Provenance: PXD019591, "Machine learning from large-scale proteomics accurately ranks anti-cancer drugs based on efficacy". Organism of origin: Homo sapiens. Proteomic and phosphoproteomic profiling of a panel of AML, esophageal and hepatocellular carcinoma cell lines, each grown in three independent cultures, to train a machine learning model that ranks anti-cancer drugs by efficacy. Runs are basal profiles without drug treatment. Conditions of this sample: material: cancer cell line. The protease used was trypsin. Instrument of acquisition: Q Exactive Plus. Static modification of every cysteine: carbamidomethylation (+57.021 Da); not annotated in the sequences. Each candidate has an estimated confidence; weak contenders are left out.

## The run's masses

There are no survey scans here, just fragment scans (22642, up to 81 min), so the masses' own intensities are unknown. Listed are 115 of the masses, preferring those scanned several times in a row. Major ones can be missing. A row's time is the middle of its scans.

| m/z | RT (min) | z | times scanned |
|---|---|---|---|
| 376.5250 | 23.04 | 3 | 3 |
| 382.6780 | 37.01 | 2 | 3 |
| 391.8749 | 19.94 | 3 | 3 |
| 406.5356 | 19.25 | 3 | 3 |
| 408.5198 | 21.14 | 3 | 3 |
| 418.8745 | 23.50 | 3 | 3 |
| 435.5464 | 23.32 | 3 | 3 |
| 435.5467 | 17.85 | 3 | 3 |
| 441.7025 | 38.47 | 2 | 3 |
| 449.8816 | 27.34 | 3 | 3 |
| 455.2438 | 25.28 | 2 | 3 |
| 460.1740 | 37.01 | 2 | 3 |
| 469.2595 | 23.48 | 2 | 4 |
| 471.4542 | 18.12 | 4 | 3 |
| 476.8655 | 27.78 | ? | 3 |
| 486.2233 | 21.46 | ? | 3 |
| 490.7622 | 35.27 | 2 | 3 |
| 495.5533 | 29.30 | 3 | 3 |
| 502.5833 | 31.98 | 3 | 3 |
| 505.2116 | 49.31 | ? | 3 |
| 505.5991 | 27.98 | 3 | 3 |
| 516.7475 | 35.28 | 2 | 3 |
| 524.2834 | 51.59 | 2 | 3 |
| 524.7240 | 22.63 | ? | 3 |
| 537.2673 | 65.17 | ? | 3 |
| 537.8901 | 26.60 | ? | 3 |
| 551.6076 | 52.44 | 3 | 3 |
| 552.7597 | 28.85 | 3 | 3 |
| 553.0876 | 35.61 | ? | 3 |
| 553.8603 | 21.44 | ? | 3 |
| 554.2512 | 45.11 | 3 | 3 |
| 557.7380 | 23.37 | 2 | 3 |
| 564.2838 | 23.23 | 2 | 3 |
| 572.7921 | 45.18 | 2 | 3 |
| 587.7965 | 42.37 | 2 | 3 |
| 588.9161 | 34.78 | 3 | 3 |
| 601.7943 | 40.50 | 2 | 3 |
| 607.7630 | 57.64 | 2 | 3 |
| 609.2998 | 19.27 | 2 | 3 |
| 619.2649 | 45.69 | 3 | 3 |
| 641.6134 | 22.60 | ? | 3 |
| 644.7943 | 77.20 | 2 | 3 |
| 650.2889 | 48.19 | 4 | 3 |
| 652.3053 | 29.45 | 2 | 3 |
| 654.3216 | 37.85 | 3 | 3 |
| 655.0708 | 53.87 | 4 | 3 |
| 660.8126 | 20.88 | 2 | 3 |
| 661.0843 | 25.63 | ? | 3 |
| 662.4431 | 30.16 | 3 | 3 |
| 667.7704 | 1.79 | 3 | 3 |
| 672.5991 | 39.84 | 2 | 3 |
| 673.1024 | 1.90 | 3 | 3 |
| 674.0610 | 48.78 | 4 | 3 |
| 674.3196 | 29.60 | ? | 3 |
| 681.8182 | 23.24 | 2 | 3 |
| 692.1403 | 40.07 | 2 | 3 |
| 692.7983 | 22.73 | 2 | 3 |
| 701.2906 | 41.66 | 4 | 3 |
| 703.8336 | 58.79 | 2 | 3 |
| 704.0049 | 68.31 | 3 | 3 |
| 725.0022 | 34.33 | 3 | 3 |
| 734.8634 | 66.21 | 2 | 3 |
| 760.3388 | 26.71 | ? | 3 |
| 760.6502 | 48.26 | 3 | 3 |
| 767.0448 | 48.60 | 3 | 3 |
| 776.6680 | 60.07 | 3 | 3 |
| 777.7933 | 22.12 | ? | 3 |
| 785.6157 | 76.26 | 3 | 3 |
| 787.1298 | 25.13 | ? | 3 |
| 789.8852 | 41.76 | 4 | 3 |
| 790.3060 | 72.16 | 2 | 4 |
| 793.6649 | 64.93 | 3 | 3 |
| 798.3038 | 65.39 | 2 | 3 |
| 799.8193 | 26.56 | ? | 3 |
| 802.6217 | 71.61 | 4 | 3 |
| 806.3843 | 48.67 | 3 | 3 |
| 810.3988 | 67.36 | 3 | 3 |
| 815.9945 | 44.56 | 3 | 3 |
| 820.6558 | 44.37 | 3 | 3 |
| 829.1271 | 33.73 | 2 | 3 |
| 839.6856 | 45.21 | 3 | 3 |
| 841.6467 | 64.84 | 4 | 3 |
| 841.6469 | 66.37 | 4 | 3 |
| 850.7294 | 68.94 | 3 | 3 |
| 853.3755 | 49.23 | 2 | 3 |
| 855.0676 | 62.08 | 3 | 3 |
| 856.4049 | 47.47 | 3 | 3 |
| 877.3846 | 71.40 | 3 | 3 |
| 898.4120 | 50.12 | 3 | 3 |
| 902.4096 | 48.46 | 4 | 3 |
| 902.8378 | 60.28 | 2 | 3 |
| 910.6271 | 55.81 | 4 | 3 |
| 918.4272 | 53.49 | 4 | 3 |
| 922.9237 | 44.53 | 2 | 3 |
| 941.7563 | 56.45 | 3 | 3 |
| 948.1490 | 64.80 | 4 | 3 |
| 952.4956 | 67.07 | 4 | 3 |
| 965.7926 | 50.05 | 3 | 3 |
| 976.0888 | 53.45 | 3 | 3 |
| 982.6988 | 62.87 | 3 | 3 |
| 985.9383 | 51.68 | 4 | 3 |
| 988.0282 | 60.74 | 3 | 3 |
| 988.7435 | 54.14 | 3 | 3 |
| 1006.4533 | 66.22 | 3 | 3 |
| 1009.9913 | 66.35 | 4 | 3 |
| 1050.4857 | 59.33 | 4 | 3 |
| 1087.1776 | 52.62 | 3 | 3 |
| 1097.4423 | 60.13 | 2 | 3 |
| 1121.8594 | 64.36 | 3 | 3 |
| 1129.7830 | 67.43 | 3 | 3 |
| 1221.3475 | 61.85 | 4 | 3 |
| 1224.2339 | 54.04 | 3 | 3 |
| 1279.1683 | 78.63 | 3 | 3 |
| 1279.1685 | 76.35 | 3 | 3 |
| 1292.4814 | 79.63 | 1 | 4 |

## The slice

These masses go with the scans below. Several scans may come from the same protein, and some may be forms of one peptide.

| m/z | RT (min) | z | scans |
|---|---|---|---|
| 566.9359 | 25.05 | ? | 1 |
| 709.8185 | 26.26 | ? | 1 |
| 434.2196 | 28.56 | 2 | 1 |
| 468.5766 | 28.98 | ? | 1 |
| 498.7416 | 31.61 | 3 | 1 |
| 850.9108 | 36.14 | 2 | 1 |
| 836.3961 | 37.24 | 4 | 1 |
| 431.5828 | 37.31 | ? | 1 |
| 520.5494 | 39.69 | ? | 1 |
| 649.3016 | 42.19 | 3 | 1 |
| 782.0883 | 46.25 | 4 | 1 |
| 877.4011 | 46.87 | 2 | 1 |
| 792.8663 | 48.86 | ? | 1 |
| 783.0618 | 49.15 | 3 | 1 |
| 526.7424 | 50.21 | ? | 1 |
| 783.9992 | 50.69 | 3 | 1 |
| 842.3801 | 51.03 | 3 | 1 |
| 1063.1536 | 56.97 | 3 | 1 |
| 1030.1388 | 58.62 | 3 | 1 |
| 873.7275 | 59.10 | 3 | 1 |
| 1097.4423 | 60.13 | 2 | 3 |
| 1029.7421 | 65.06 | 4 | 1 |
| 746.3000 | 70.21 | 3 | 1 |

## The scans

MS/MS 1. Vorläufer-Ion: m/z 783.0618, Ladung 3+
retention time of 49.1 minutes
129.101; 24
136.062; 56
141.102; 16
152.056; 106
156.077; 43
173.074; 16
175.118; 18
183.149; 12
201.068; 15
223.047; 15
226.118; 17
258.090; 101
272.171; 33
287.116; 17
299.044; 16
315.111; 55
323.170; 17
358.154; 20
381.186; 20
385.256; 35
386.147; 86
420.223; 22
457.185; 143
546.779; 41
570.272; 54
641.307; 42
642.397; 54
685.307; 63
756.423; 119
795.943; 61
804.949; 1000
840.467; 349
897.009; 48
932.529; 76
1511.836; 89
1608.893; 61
Candidate: S(ph)MGGAAIAPPTSLVEKDKELPR
Estimated probability: 99%
Source protein: Splicing factor 45 (RBM17, Q96I25)
Fragment matches: y1+ = 175.12 | y2+ = 272.17 | y3+ = 385.26 | y5+ = 642.40 | y13+ = 1511.84 | y13++ = 756.42 | y14+ = 1608.89 | y14++ = 804.95 | y15++ = 840.47 | y16++ = 897.01 | y17++ = 932.53 | b2+ = 299.04 | y14-H2O++ = 795.94 | b2-H3PO4+ = 201.07 | b3-H3PO4+ = 258.09 | b4-H3PO4+ = 315.11 | b5-H3PO4+ = 386.15 | b6-H3PO4+ = 457.19 | b7-H3PO4+ = 570.27 | b8-H3PO4+ = 641.31

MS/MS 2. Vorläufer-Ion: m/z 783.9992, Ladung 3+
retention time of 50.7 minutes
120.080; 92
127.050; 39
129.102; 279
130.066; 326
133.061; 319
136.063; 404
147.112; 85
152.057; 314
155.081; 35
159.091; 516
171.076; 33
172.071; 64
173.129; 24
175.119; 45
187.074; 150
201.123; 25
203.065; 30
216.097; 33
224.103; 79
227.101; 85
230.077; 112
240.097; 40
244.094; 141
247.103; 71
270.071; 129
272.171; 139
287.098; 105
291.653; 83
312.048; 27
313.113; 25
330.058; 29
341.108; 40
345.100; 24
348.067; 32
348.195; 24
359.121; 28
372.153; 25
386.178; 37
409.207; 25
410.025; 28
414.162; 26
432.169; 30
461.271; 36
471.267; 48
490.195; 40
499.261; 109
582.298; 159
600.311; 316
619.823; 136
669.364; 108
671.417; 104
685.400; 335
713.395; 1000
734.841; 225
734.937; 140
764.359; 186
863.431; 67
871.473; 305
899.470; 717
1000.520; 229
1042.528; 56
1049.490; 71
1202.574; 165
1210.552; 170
Candidate: RDNLTLWTSDQQDDDGGEGNN
Estimated probability: 99%
Source protein: 14-3-3 protein gamma (YWHAG, P61981)
Fragment matches: y1+ = 133.06 | y2+ = 247.10 | y5+ = 490.20 | b3+ = 386.18 | b4+ = 499.26 | b5+ = 600.31 | b6+ = 713.40 | b7+ = 899.47 | b8+ = 1000.52 | b10+ = 1202.57 | y2-NH3+ = 230.08 | y3-NH3+ = 287.10 | b5-H2O+ = 582.30 | b5-H2O++ = 291.65 | b6-H2O++ = 348.20 | a4+ = 471.27 | a6+ = 685.40 | a7+ = 871.47 | int GN = 172.07 | int SD = 203.07 | int DQ-CO = 216.10 | int DQ = 244.09 | int QDD = 359.12 | int DQQ = 372.15 | int TSDQ = 432.17 | imm. W = 159.09

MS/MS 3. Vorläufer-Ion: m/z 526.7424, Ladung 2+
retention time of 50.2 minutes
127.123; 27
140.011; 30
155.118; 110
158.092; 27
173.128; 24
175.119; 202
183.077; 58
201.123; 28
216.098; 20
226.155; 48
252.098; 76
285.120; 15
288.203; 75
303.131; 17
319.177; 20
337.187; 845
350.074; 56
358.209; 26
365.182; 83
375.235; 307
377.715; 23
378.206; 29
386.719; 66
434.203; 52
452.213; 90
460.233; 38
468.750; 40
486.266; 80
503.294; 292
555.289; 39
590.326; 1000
Candidate: (pyro)-QAS(ph)LSQSIR
Estimated probability: 99%
Source protein: Inactive rhomboid protein 2 (RHBDF2, Q6PJF5)
Fragment matches: y1+ = 175.12 | y2+ = 288.20 | y3+ = 375.24 | y4+ = 503.29 | y5+ = 590.33 | b2+ = 183.08 | b3+ = 350.07 | y1-NH3+ = 158.09 | y3-NH3+ = 358.21 | y4-NH3+ = 486.27 | y7-H3PO4++ = 386.72 | b3-H3PO4+ = 252.10 | b4-H3PO4+ = 365.18 | b5-H3PO4+ = 452.21 | int LS-CO = 173.13 | int LS = 201.12 | int SQ = 216.10 | int SQS-H2O = 285.12 | int SQS = 303.13

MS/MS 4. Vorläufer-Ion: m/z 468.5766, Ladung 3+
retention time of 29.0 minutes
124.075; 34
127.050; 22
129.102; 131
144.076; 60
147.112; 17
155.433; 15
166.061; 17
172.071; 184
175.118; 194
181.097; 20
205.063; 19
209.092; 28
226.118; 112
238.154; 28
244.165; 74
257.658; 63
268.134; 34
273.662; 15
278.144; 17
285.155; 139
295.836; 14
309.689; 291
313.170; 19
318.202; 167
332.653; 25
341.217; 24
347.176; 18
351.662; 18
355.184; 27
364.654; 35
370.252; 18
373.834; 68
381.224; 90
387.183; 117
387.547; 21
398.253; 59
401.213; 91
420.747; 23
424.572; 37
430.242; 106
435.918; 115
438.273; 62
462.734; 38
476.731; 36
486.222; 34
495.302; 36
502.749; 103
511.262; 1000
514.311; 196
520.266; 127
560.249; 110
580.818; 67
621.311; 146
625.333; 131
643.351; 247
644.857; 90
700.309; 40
Candidate: QRLPS(ph)VENRPK
Estimated probability: 99%
Source protein: Trinucleotide repeat-containing gene 18 protein (TNRC18, O15417)
Fragment matches: y1+ = 147.11 | y2+ = 244.17 | y4+ = 514.31 | y4++ = 257.66 | y5+ = 643.35 | b3+ = 398.25 | b4+ = 495.30 | y1-H2O+ = 129.10 | y5-H2O++ = 313.17 | b3-NH3+ = 381.22 | a3+ = 370.25 | prec-H3PO4+++ = 435.92

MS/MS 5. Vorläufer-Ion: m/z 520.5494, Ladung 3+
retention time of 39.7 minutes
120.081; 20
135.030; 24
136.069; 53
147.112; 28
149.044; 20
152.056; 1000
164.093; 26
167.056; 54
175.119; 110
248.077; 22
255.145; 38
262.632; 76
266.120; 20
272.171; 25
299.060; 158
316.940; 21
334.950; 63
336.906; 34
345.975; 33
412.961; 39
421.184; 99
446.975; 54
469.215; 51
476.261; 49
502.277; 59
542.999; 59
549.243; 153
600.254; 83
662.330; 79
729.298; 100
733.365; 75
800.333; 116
Candidate: RQDS(ph)MEALQMDR
Estimated probability: 99%
Source protein: TRAF3-interacting protein 1 (TRAF3IP1, Q8TDR0)
Fragment matches: y1+ = 175.12 | y3+ = 421.18 | y4+ = 549.24 | y5+ = 662.33 | y6+ = 733.37 | y4-H2O++ = 266.12 | b4-H3PO4+ = 469.22 | b5-H3PO4+ = 600.25 | b6-H3PO4+ = 729.30 | b7-H3PO4+ = 800.33

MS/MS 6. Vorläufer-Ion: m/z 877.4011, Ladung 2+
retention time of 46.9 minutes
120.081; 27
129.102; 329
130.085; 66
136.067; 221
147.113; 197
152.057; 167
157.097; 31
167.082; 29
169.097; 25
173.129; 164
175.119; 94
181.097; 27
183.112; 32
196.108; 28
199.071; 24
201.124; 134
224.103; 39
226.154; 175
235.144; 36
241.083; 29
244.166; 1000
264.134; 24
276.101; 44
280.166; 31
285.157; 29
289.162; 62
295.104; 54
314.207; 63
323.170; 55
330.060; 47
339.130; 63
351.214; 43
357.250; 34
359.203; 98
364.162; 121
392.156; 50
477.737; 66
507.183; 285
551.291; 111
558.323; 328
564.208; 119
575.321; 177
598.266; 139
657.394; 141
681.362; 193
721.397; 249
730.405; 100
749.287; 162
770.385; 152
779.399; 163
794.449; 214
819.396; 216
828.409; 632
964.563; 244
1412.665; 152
Candidate: (pyro)-QGGS(ph)PDGQGLHVSNLPK
Estimated probability: 99%
Source protein: Pleckstrin homology domain-containing family G member 2 (PLEKHG2, Q9H7P9)
Fragment matches: y1+ = 147.11 | y2+ = 244.17 | y3+ = 357.25 | y5+ = 558.32 | y6+ = 657.39 | y7+ = 794.45 | y9+ = 964.56 | y11++ = 575.32 | y13++ = 681.36 | y1-H2O+ = 129.10 | y1-NH3+ = 130.09 | y2-H2O+ = 226.15 | b4-H3PO4+ = 295.10 | b5-H3PO4+ = 392.16 | b6-H3PO4+ = 507.18 | b7-H3PO4+ = 564.21 | b9-H3PO4+ = 749.29 | b15-H3PO4+ = 1412.67 | prec-H3PO4++ = 828.41

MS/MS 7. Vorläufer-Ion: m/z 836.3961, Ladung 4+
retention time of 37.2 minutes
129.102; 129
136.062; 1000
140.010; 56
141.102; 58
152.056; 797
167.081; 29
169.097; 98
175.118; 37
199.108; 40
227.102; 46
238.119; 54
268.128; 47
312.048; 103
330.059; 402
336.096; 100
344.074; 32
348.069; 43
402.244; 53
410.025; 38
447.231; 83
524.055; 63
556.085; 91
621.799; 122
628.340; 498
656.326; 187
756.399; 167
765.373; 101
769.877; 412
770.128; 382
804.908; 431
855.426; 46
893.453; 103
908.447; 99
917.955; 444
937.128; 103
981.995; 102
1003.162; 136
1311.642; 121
Candidate: APS(ph)PTSSAGEEGTKKPEPLSPASYHQPEGVAR
Estimated probability: 85%
Source protein: Microtubule cross-linking factor 2 (MTCL2, O94964)
Fragment matches: y1+ = 175.12 | y4+ = 402.24 | y6+ = 628.34 | y7+ = 756.40 | y8+ = 893.45 | y8++ = 447.23 | y12+ = 1311.64 | y12++ = 656.33 | y15++ = 804.91 | y17++ = 917.96 | y18++ = 982.00 | y24+++ = 855.43 | y27+++ = 937.13 | y29+++ = 1003.16 | b2+ = 169.10 | b3+ = 336.10 | b3-H3PO4+ = 238.12 | a2+ = 141.10 | int PT = 199.11 | int PE = 227.10

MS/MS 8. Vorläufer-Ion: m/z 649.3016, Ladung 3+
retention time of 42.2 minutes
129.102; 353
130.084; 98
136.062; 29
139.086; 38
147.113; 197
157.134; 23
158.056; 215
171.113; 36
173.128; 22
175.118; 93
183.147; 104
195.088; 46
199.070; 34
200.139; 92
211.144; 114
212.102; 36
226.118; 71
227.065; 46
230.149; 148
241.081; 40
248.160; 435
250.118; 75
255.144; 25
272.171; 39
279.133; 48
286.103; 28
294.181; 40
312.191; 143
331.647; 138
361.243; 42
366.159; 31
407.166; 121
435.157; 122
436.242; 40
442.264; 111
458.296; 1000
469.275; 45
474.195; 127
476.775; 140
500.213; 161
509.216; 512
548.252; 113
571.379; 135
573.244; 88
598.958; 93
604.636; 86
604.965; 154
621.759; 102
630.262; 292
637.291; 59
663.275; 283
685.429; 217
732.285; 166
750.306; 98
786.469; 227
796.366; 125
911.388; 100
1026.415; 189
Candidate: QEGHLDSES(ph)PTNIPLTK
Estimated probability: 98%
Source protein: Pleckstrin homology domain-containing family G member 2 (PLEKHG2, Q9H7P9)
Fragment matches: y1+ = 147.11 | y2+ = 248.16 | y3+ = 361.24 | y4+ = 458.30 | y5+ = 571.38 | y6+ = 685.43 | y7+ = 786.47 | y8++ = 442.26 | y1-H2O+ = 129.10 | y1-NH3+ = 130.08 | y2-H2O+ = 230.15 | y9-H3PO4++ = 476.78 | b2-NH3+ = 241.08 | b4-NH3+ = 435.16 | b6-NH3+ = 663.28 | b6-H2O++ = 331.65 | b7-NH3+ = 750.31 | int IP-CO = 183.15 | int GH = 195.09 | int IP = 211.14 | int PLT-H2O = 294.18 | int PLT = 312.19

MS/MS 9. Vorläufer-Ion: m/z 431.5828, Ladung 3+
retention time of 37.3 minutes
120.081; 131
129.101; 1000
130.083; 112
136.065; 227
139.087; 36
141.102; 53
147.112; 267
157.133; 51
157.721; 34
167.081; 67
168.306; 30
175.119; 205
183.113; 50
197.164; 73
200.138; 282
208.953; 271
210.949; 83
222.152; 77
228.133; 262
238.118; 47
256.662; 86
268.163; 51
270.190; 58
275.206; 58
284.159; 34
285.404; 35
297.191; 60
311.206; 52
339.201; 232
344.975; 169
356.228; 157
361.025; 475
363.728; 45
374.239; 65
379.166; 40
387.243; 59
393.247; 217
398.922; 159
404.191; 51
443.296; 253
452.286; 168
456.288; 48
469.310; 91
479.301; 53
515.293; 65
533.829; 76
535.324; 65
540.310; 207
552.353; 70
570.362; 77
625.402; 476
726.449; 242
Candidate: KLNLTLS(ph)PAKK
Estimated probability: 99%
Source protein: CASP8-associated protein 2 (CASP8AP2, Q9UKL3)
Fragment matches: y1+ = 147.11 | y2+ = 275.21 | y4+ = 443.30 | y4++ = 222.15 | b3+ = 356.23 | b4+ = 469.31 | b5+ = 570.36 | y1-H2O+ = 129.10 | y5-H3PO4++ = 256.66 | y6-H3PO4+ = 625.40 | y7-H3PO4+ = 726.45 | y7-H3PO4++ = 363.73 | y10-H3PO4++ = 533.83 | b3-NH3+ = 339.20 | b4-NH3+ = 452.29 | b5-H2O+ = 552.35 | prec-H3PO4+++ = 398.92 | int PAK = 297.19

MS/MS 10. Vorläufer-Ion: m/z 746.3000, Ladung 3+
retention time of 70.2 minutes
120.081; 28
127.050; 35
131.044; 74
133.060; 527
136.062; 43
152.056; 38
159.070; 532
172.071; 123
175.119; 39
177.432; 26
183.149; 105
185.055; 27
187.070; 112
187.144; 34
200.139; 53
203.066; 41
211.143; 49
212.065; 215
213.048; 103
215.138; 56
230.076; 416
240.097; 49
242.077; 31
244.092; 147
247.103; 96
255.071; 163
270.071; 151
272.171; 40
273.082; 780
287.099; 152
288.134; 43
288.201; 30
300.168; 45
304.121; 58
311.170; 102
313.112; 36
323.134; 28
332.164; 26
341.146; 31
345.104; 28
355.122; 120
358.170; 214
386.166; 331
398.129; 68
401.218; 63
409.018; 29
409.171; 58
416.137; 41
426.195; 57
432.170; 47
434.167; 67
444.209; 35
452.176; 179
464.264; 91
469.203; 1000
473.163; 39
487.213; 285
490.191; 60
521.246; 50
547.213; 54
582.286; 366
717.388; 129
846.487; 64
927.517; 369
Candidate: (carb)-DNLTLWTSDQQDDDGGEGNN
Estimated probability: 40%
Source protein: 14-3-3 protein gamma (YWHAG, P61981), if the peptide is right
Fragment matches: y1+ = 133.06 | y2+ = 247.10 | y3+ = 304.12 | y5+ = 490.19 | y6+ = 547.21 | b2+ = 273.08 | b3+ = 386.17 | b4+ = 487.21 | y2-NH3+ = 230.08 | y3-NH3+ = 287.10 | y4-NH3+ = 416.14 | y5-NH3+ = 473.16 | b2-H2O+ = 255.07 | b4-H2O+ = 469.20 | b5-H2O+ = 582.29 | a1+ = 131.04 | a3+ = 358.17 | int GN = 172.07 | int SD-H2O = 185.06 | int GE = 187.07 | int LT-CO = 187.14 | int SD = 203.07 | int LT = 215.14 | int DQ = 244.09 | int WT = 288.13 | int LW = 300.17 | int DDGG = 345.10 | int TLW = 401.22 | int TSDQ = 432.17

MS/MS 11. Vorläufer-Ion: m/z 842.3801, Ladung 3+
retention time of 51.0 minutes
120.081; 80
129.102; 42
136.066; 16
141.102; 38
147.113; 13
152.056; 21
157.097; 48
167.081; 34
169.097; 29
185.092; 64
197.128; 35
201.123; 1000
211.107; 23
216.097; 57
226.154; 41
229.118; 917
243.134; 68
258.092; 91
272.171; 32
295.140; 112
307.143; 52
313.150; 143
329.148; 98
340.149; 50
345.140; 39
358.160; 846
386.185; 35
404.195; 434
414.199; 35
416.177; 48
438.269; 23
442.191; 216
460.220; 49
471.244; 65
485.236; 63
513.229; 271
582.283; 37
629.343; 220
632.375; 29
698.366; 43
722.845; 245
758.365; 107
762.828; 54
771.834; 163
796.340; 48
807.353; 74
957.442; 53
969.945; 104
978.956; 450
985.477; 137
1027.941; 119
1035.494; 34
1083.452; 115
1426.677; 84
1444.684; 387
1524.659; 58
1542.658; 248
Candidate: DLELPSQEAPSFQGTES(ph)PKPCK
Estimated probability: 99%
Source protein: Inactive rhomboid protein 2 (RHBDF2, Q6PJF5)
Fragment matches: y1+ = 147.11 | y2+ = 307.14 | y3+ = 404.20 | y5+ = 629.34 | y6+ = 796.34 | y9+ = 1083.45 | y13+ = 1542.66 | y13++ = 771.83 | y14++ = 807.35 | y18++ = 1027.94 | b2+ = 229.12 | b3+ = 358.16 | b4+ = 471.24 | y1-H2O+ = 129.10 | y3-H2O+ = 386.19 | y6-H3PO4+ = 698.37 | y9-H3PO4+ = 985.48 | y13-H3PO4+ = 1444.68 | y13-H2O+ = 1524.66 | y13-H3PO4++ = 722.85 | y13-H2O++ = 762.83 | y14-H3PO4++ = 758.37 | y18-H3PO4++ = 978.96 | y19-H3PO4++ = 1035.49 | b2-H2O+ = 211.11 | b3-H2O+ = 340.15 | a2+ = 201.12 | int AP-CO = 141.10 | int PS-CO = 157.10 | int PS-H2O = 167.08 | int AP = 169.10 | int PS = 185.09 | int SQ = 216.10 | int PK = 226.15 | int LE = 243.13 | int PC = 258.09 | int PSQ-H2O = 295.14 | int PSQ = 313.15 | int SQE = 345.14 | int SQEA = 416.18 | int PSQE = 442.19 | int PSFQ = 460.22 | int PSQEA = 513.23 | imm. F = 120.08

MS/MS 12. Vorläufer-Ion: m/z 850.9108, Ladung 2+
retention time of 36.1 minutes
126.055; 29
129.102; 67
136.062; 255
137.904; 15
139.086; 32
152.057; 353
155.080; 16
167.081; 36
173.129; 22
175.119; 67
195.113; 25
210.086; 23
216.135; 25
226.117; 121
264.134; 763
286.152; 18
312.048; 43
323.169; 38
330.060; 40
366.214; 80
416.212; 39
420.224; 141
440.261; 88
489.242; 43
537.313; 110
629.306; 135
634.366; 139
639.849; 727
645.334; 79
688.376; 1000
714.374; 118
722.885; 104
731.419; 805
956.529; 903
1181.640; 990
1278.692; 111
Candidate: ASS(ph)PPPQPQPPPPPAR
Estimated probability: 95%
Next best: AS(ph)SPPPQPQPPPPPAR [5%]
The site of the modification is ambiguous.
Source protein: Pleckstrin homology domain-containing family G member 2 (PLEKHG2, Q9H7P9)
Fragment matches under the best match: y1+ = 175.12 | y4+ = 440.26 | y5+ = 537.31 | y6+ = 634.37 | y7+ = 731.42 | y9+ = 956.53 | y11+ = 1181.64 | y12+ = 1278.69 | y12++ = 639.85 | y13++ = 688.38 | y14-H3PO4++ = 722.89 | int PP = 195.11 | int PQ = 226.12 | int PPQ = 323.17 | int PPPQ = 420.22 | int PPPQPQ = 645.33

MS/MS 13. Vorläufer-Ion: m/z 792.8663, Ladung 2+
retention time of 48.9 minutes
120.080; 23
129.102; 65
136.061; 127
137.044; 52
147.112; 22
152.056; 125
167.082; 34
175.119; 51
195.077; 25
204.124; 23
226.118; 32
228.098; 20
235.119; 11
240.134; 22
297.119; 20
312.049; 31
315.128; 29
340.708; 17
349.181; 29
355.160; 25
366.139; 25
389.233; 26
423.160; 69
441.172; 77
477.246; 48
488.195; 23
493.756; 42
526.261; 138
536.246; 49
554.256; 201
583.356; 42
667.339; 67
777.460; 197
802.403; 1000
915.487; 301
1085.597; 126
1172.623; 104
Candidate: S(ph)SGTSGLLPVEQSSR
Estimated probability: 45%
Next best: SS(ph)GTSGLLPVEQSSR [35%]; SSGT(ph)SGLLPVEQSSR [15%]
The site of the modification is ambiguous.
Source protein: cGMP-inhibited 3',5'-cyclic phosphodiesterase 3B (PDE3B, Q13370)
Fragment matches under the best match: y1+ = 175.12 | y3+ = 349.18 | y4+ = 477.25 | y7+ = 802.40 | y8+ = 915.49 | y10+ = 1085.60 | y11+ = 1172.62 | b4-H3PO4+ = 315.13

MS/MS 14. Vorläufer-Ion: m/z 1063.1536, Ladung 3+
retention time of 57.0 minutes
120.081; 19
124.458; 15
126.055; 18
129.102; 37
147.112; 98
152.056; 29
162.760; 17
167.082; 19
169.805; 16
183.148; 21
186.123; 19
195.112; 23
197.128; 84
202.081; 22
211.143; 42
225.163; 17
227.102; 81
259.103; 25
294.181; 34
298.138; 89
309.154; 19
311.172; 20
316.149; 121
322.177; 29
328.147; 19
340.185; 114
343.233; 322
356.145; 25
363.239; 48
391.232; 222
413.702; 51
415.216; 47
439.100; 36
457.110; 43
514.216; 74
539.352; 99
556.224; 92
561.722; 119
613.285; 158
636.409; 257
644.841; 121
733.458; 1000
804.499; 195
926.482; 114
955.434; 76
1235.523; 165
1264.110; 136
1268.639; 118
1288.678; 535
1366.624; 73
Candidate: CRQS(ph)VNVESILGNSCDPEEEAPPPVPVK
Estimated probability: 90%
Source protein: Phosphoprotein associated with glycosphingolipid-enriched microdomains 1 (PAG1, Q9NWQ8)
Fragment matches: y1+ = 147.11 | y3+ = 343.23 | y5+ = 539.35 | y6+ = 636.41 | y7+ = 733.46 | y8+ = 804.50 | y12+ = 1288.68 | y12++ = 644.84 | b11+ = 1366.62 | y1-H2O+ = 129.10 | b4-H3PO4+ = 514.22 | b5-H3PO4+ = 613.29 | b7-H3PO4++ = 413.70 | b8-H3PO4+ = 955.43 | b9-H2O++ = 561.72 | b10-H2O+ = 1235.52 | b11-H3PO4+ = 1268.64 | int PP = 195.11 | int PV = 197.13 | int NS = 202.08 | int PE = 227.10 | int GNS = 259.10 | int PPV = 294.18 | int EAP = 298.14 | int VES = 316.15 | int PEE = 356.15 | int PPPV = 391.23 | int PEEEA = 556.22

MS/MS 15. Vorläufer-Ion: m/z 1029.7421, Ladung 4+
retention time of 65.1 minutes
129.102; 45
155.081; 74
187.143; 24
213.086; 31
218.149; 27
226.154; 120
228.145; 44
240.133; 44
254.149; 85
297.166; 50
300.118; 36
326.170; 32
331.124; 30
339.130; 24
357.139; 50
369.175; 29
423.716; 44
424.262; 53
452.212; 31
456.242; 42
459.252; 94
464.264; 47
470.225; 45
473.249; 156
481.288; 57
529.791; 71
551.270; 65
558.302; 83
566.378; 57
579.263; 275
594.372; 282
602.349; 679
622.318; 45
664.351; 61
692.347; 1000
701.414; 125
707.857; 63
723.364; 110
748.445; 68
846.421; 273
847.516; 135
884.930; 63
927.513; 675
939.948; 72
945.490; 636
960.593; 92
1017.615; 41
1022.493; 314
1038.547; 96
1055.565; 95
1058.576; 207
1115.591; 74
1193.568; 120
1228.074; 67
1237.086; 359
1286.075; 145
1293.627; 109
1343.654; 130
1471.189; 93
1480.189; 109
Candidate: RAS(ph)AILPGVLGSETLSNEVFQES(ph)EEEKQPEVPSSLAK
Estimated probability: 98%
Source protein: Protein Niban 1 (NIBAN1, Q9BZQ8)
Fragment matches: y2+ = 218.15 | y6+ = 602.35 | y7+ = 701.41 | y9+ = 927.51 | y9++ = 464.26 | y10+ = 1055.57 | y22++ = 1286.08 | b2+ = 228.15 | b5+ = 579.26 | b6+ = 692.35 | b8+ = 846.42 | b8++ = 423.72 | b9+ = 945.49 | b9++ = 473.25 | b10+ = 1058.58 | b10++ = 529.79 | b11+ = 1115.59 | b11++ = 558.30 | y1-H2O+ = 129.10 | y10-NH3+ = 1038.55 | y16-H3PO4++ = 884.93 | y18-H3PO4++ = 1022.49 | y21-H3PO4++ = 1193.57 | y22-H3PO4++ = 1237.09 | y23-H3PO4++ = 1293.63 | b3-H3PO4+ = 297.17 | b5-H3PO4+ = 481.29 | b6-H3PO4+ = 594.37 | b8-H3PO4+ = 748.45 | b9-H3PO4+ = 847.52 | b9-H3PO4++ = 424.26 | b10-H3PO4+ = 960.59 | b11-H3PO4+ = 1017.62 | b14-H2O++ = 707.86 | a5+ = 551.27 | a6+ = 664.35 | int PG = 155.08 | int PGV = 254.15 | int PEV = 326.17 | int SNE = 331.12 | int PSSLA = 456.24

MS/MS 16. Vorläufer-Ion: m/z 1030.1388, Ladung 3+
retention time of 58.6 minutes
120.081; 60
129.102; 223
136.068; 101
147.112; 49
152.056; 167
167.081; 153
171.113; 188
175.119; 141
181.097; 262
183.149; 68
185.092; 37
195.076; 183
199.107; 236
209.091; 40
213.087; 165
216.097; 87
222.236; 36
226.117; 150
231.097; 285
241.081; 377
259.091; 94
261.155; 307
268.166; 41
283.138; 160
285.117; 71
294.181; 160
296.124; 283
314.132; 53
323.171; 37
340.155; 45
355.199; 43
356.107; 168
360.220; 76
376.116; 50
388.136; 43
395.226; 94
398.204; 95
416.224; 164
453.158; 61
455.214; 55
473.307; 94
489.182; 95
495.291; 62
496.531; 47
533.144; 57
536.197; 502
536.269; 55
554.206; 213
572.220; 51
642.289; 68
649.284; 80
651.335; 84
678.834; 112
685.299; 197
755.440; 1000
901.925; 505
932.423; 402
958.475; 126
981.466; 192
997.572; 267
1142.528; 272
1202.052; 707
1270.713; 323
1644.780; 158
Candidate: EEDPTLTEEEISAMY(ph)SSVNKPGQLVNK
Estimated probability: 95%
Source protein: Phosphoprotein associated with glycosphingolipid-enriched microdomains 1 (PAG1, Q9NWQ8)
Fragment matches: y1+ = 147.11 | y2+ = 261.16 | y3+ = 360.22 | y4+ = 473.31 | y7+ = 755.44 | y9+ = 997.57 | y12+ = 1270.71 | y14+ = 1644.78 | y16++ = 901.93 | y17++ = 958.48 | b2+ = 259.09 | b5+ = 572.22 | b6+ = 685.30 | y1-H2O+ = 129.10 | b2-H2O+ = 241.08 | b3-H2O+ = 356.11 | b4-H2O+ = 453.16 | b5-H2O+ = 554.21 | a2+ = 231.10 | int PT-CO = 171.11 | int PT-H2O = 181.10 | int DP-CO = 185.09 | int PT = 199.11 | int DP = 213.09 | int PGQ = 283.14 | int DPT-H2O = 296.12 | int DPT = 314.13 | int EEE = 388.14 | int TEEE = 489.18 | int PGQLV = 495.29 | int SAMY(ph) = 533.14

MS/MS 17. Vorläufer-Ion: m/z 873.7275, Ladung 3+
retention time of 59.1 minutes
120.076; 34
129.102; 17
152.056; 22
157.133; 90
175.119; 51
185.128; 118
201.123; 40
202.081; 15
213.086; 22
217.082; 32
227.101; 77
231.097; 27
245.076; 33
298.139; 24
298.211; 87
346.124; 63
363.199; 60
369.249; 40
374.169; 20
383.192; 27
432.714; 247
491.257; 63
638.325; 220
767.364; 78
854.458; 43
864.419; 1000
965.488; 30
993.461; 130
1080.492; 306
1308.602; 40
Candidate: AILASES(ph)SIETEDLSEPEFQSTR
Estimated probability: 35%
Next best: AILAS(ph)ESSIETEDLSEPEFQSTR [30%]; AILASESS(ph)IETEDLSEPEFQSTR [30%]
The site of the modification is ambiguous.
Source protein: KICSTOR complex protein SZT2 (SZT2, Q5T011)
Fragment matches under the best match: y1+ = 175.12 | y3+ = 363.20 | y4+ = 491.26 | y5+ = 638.33 | y6+ = 767.36 | y7+ = 864.42 | y7++ = 432.71 | y8+ = 993.46 | y9+ = 1080.49 | y11+ = 1308.60 | b2+ = 185.13 | b3+ = 298.21 | b4+ = 369.25 | b9-H3PO4+ = 854.46 | a2+ = 157.13 | int SI = 201.12 | int ET-H2O = 213.09 | int SE = 217.08 | int EP = 227.10 | int ET = 231.10 | int ED = 245.08 | int TED = 346.12 | int PEF = 374.17

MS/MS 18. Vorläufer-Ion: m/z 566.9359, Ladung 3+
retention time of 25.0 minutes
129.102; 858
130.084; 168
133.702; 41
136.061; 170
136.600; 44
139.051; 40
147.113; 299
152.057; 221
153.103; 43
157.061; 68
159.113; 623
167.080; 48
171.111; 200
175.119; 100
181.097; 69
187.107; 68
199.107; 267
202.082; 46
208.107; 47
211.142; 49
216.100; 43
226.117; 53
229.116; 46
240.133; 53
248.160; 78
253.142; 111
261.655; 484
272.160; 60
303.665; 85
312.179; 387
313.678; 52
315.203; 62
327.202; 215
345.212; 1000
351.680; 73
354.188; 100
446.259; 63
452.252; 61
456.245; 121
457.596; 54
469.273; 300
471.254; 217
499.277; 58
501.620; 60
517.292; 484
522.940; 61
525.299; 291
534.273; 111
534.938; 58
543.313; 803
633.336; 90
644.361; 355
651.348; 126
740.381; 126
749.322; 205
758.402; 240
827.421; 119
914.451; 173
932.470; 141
Candidate: KSVSS(ph)PTSSNTPTPTK
Estimated probability: 65%
Next best: KSVS(ph)SPTSSNTPTPTK [30%]
The site of the modification is ambiguous.
Source protein: Cytospin-B (SPECC1, Q5M775)
Fragment matches under the best match: y1+ = 147.11 | y2+ = 248.16 | y3+ = 345.21 | y4+ = 446.26 | y5+ = 543.31 | y5++ = 272.16 | y6+ = 644.36 | y7+ = 758.40 | y9+ = 932.47 | b3+ = 315.20 | y1-H2O+ = 129.10 | y1-NH3+ = 130.08 | y3-H2O+ = 327.20 | y5-H2O+ = 525.30 | y6-H2O++ = 313.68 | y8-H2O+ = 827.42 | y9-H2O+ = 914.45 | b2-NH3+ = 199.11 | b5-H3PO4+ = 471.25 | b7-H2O+ = 749.32 | prec-H3PO4+++ = 534.27 | int SV-CO = 159.11 | int SV = 187.11 | int SN = 202.08 | int NT = 216.10

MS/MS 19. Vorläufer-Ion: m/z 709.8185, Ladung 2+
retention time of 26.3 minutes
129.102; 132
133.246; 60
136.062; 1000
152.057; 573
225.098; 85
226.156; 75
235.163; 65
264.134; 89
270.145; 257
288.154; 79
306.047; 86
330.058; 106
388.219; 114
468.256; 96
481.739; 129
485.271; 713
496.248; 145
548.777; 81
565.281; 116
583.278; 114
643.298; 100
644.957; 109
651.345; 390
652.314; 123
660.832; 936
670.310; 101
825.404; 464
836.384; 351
Candidate: SSIAHSSPS(ph)PPGSK
Estimated probability: 98%
Source protein: TOX high mobility group box family member 2 (TOX2, Q96NM4)
Fragment matches: y4+ = 388.22 | y5+ = 485.27 | b3+ = 288.15 | b5+ = 496.25 | b6+ = 583.28 | b7+ = 670.31 | y1-H2O+ = 129.10 | y7-H3PO4+ = 651.35 | y9-H3PO4+ = 825.40 | y10-H3PO4++ = 481.74 | b3-H2O+ = 270.15 | b6-H2O+ = 565.28 | b9-H3PO4+ = 836.38 | a5+ = 468.26 | prec-H3PO4++ = 660.83 | int HS = 225.10

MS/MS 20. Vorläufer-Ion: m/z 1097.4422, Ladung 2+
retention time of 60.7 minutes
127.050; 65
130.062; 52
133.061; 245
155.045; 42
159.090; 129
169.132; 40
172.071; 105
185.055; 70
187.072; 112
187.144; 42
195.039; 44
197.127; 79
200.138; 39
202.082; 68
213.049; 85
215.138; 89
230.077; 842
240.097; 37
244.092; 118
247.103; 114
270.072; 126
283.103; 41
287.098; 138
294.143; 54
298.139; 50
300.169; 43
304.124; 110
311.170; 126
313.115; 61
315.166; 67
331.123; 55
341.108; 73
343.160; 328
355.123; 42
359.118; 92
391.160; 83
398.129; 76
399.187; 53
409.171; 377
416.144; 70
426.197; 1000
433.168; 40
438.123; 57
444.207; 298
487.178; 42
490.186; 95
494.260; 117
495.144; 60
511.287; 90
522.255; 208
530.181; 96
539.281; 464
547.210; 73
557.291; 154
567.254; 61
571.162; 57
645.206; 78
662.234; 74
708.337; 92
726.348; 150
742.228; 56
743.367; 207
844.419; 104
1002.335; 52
Against scan 2, the neutral mass is about 156.11 Da lighter. Shared peaks include that scan's y1+, y2+ and y5+. Moved by the same mass: scan 2's b3+ to 230.08 (b2+ here), b4+ to 343.16 (b3+ here), b5+ to 444.21 (b4+ here), b6+ to 557.29 (b5+ here), b7+ to 743.37 (b6+ here).
Candidate: DNLTLWTSDQQDDDGGEGNN
Estimated probability: 99%
Source protein: 14-3-3 protein gamma (YWHAG, P61981)
Fragment matches: y1+ = 133.06 | y2+ = 247.10 | y3+ = 304.12 | y4+ = 433.17 | y5+ = 490.19 | y6+ = 547.21 | y7+ = 662.23 | b2+ = 230.08 | b3+ = 343.16 | b4+ = 444.21 | b5+ = 557.29 | b6+ = 743.37 | b7+ = 844.42 | y3-NH3+ = 287.10 | y4-NH3+ = 416.14 | y6-NH3+ = 530.18 | y7-NH3+ = 645.21 | y10-H2O+ = 1002.34 | b2-NH3+ = 213.05 | b4-H2O+ = 426.20 | b5-H2O+ = 539.28 | b6-NH3+ = 726.35 | a2+ = 202.08 | a3+ = 315.17 | int GN = 172.07 | int GE = 187.07 | int LT-CO = 187.14 | int LT-H2O = 197.13 | int LT = 215.14 | int DQ = 244.09 | int LW = 300.17 | int SDQ-H2O = 313.12 | int SDQ = 331.12 | int QDD = 359.12 | int DQQD = 487.18 | imm. W = 159.09

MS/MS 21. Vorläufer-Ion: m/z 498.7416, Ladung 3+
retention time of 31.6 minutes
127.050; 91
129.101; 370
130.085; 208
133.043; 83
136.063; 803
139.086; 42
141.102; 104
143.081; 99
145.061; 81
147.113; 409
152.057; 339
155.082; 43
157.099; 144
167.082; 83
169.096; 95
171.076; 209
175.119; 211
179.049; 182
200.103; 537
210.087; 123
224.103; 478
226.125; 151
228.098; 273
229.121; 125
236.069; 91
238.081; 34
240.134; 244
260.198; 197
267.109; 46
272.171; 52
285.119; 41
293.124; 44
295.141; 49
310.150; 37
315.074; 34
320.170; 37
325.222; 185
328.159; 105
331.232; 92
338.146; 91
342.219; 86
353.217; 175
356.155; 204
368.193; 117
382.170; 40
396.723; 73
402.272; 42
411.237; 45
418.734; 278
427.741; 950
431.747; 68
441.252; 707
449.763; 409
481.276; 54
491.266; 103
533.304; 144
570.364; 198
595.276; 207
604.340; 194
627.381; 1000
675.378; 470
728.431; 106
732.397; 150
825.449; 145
Candidate: none found

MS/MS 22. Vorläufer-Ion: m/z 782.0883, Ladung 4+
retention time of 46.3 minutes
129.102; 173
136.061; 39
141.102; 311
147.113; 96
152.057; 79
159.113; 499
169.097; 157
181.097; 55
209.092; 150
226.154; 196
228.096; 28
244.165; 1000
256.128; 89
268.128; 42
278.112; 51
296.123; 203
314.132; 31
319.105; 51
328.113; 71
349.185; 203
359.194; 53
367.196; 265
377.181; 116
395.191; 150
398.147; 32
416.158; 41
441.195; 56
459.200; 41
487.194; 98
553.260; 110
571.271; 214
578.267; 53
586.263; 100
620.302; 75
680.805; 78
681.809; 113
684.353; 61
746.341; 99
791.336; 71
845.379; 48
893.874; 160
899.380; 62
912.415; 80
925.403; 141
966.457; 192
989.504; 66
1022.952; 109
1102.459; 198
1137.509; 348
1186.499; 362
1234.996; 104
Candidate: EPSVPASCAVSATYERS(ph)PS(ph)PAHLPDDPK
Estimated probability: 15%
Next best: EPSVPAS(ph)CAVSATYERSPS(ph)PAHLPDDPK [10%]; EPSVPAS(ph)CAVSATYERS(ph)PSPAHLPDDPK [10%]; EPS(ph)VPASCAVSATYERSPS(ph)PAHLPDDPK [10%]
The site of the modification is ambiguous.
Source protein: La-related protein 4B (LARP4B, Q92615), if the peptide is right
Fragment matches under the best match: y1+ = 147.11 | y2+ = 244.17 | y3+ = 359.19 | y5+ = 571.27 | y6+ = 684.35 | y9+ = 989.50 | b3+ = 314.13 | y1-H2O+ = 129.10 | y2-H2O+ = 226.15 | y5-H2O+ = 553.26 | b2-H2O+ = 209.09 | b3-H2O+ = 296.12 | b4-H2O+ = 395.19 | int PAS = 256.13 | int ASC = 319.11 | int PDD = 328.11 | int PASC = 416.16 | int LPDD = 441.20 | int PASCA = 487.19 | int PASCAV = 586.26

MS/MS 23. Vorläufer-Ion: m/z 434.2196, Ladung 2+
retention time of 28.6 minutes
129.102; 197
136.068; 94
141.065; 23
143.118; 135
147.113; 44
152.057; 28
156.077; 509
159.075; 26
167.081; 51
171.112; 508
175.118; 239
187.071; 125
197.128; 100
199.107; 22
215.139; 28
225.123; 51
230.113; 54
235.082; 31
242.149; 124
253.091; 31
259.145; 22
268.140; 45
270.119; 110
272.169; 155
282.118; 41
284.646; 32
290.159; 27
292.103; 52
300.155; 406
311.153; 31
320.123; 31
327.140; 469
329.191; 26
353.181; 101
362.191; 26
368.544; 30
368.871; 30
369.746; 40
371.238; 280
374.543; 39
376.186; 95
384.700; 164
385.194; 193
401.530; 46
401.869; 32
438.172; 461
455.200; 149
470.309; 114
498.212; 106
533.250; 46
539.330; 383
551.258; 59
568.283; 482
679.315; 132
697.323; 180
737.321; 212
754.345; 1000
Candidate: LGELQGNH
Estimated probability: 99%
Source protein: Pseudouridylate synthase 7 homolog (PUS7, Q96PZ0)
Fragment matches: y1+ = 156.08 | y2+ = 270.12 | y3+ = 327.14 | y4+ = 455.20 | y5+ = 568.28 | y5++ = 284.65 | y6+ = 697.32 | y7+ = 754.35 | b2+ = 171.11 | b3+ = 300.16 | y2-NH3+ = 253.09 | y4-NH3+ = 438.17 | y5-NH3+ = 551.26 | y6-H2O+ = 679.32 | y7-NH3+ = 737.32 | a2+ = 143.12 | int GE-CO = 159.08 | int GE = 187.07 | int LQ = 242.15

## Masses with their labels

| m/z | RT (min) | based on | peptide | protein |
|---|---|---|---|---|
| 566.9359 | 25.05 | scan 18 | KSVSS(ph)PTSSNTPTPTK (site uncertain) | SPECC1 |
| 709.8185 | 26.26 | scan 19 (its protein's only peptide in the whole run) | SSIAHSSPS(ph)PPGSK | TOX2 (rests on one peptide) |
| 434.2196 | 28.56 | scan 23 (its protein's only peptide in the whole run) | LGELQGNH | PUS7 (rests on one peptide) |
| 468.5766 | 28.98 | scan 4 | QRLPS(ph)VENRPK | TNRC18 |
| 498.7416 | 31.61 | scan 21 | unknown | - |
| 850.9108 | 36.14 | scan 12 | ASS(ph)PPPQPQPPPPPAR (site uncertain) | PLEKHG2 |
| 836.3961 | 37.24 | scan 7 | APS(ph)PTSSAGEEGTKKPEPLSPASYHQPEGVAR | MTCL2 |
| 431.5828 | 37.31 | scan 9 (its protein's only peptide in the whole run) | KLNLTLS(ph)PAKK | CASP8AP2 (rests on one peptide) |
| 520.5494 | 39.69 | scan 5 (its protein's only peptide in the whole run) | RQDS(ph)MEALQMDR | TRAF3IP1 (rests on one peptide) |
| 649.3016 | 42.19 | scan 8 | QEGHLDSES(ph)PTNIPLTK | PLEKHG2 |
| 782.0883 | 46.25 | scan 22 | EPSVPASCAVSATYERS(ph)PS(ph)PAHLPDDPK (only a guess) | LARP4B, if the peptide is right |
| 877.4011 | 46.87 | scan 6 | (pyro)-QGGS(ph)PDGQGLHVSNLPK | PLEKHG2 |
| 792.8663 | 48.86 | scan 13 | S(ph)SGTSGLLPVEQSSR (site uncertain) | PDE3B |
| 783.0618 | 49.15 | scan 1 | S(ph)MGGAAIAPPTSLVEKDKELPR | RBM17 |
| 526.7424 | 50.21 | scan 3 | (pyro)-QAS(ph)LSQSIR | RHBDF2 |
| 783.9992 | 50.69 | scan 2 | RDNLTLWTSDQQDDDGGEGNN | YWHAG |
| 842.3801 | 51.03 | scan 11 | DLELPSQEAPSFQGTES(ph)PKPCK | RHBDF2 |
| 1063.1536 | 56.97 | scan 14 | CRQS(ph)VNVESILGNSCDPEEEAPPPVPVK | PAG1 |
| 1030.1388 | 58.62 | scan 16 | EEDPTLTEEEISAMY(ph)SSVNKPGQLVNK | PAG1 |
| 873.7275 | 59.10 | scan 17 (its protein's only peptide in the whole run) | AILASES(ph)SIETEDLSEPEFQSTR (site uncertain) | SZT2 (rests on one peptide) |
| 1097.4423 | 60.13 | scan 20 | DNLTLWTSDQQDDDGGEGNN | YWHAG |
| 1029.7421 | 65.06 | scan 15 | RAS(ph)AILPGVLGSETLSNEVFQES(ph)EEEKQPEVPSSLAK | NIBAN1 |
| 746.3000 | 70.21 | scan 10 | (carb)-DNLTLWTSDQQDDDGGEGNN (only a guess) | YWHAG, if the peptide is right |

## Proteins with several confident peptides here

- Scans 2 and 20: 2 peptides of 14-3-3 protein gamma (YWHAG, P61981). These scans cover residues 227-247 of its 247 residues. Scan 10 may belong here too.
- Scans 3 and 11: 2 peptides of Inactive rhomboid protein 2 (RHBDF2, Q6PJF5). These scans cover residues 111-119 and 161-182 of its 856 residues.
- Scans 6, 8 and 12: 3 peptides of Pleckstrin homology domain-containing family G member 2 (PLEKHG2, Q9H7P9). These scans cover residues 908-924, 1041-1057 and 1316-1331 of its 1386 residues.
- Scans 14 and 16: 2 peptides of Phosphoprotein associated with glycosphingolipid-enriched microdomains 1 (PAG1, Q9NWQ8). These scans cover residues 236-263 and 303-329 of its 432 residues.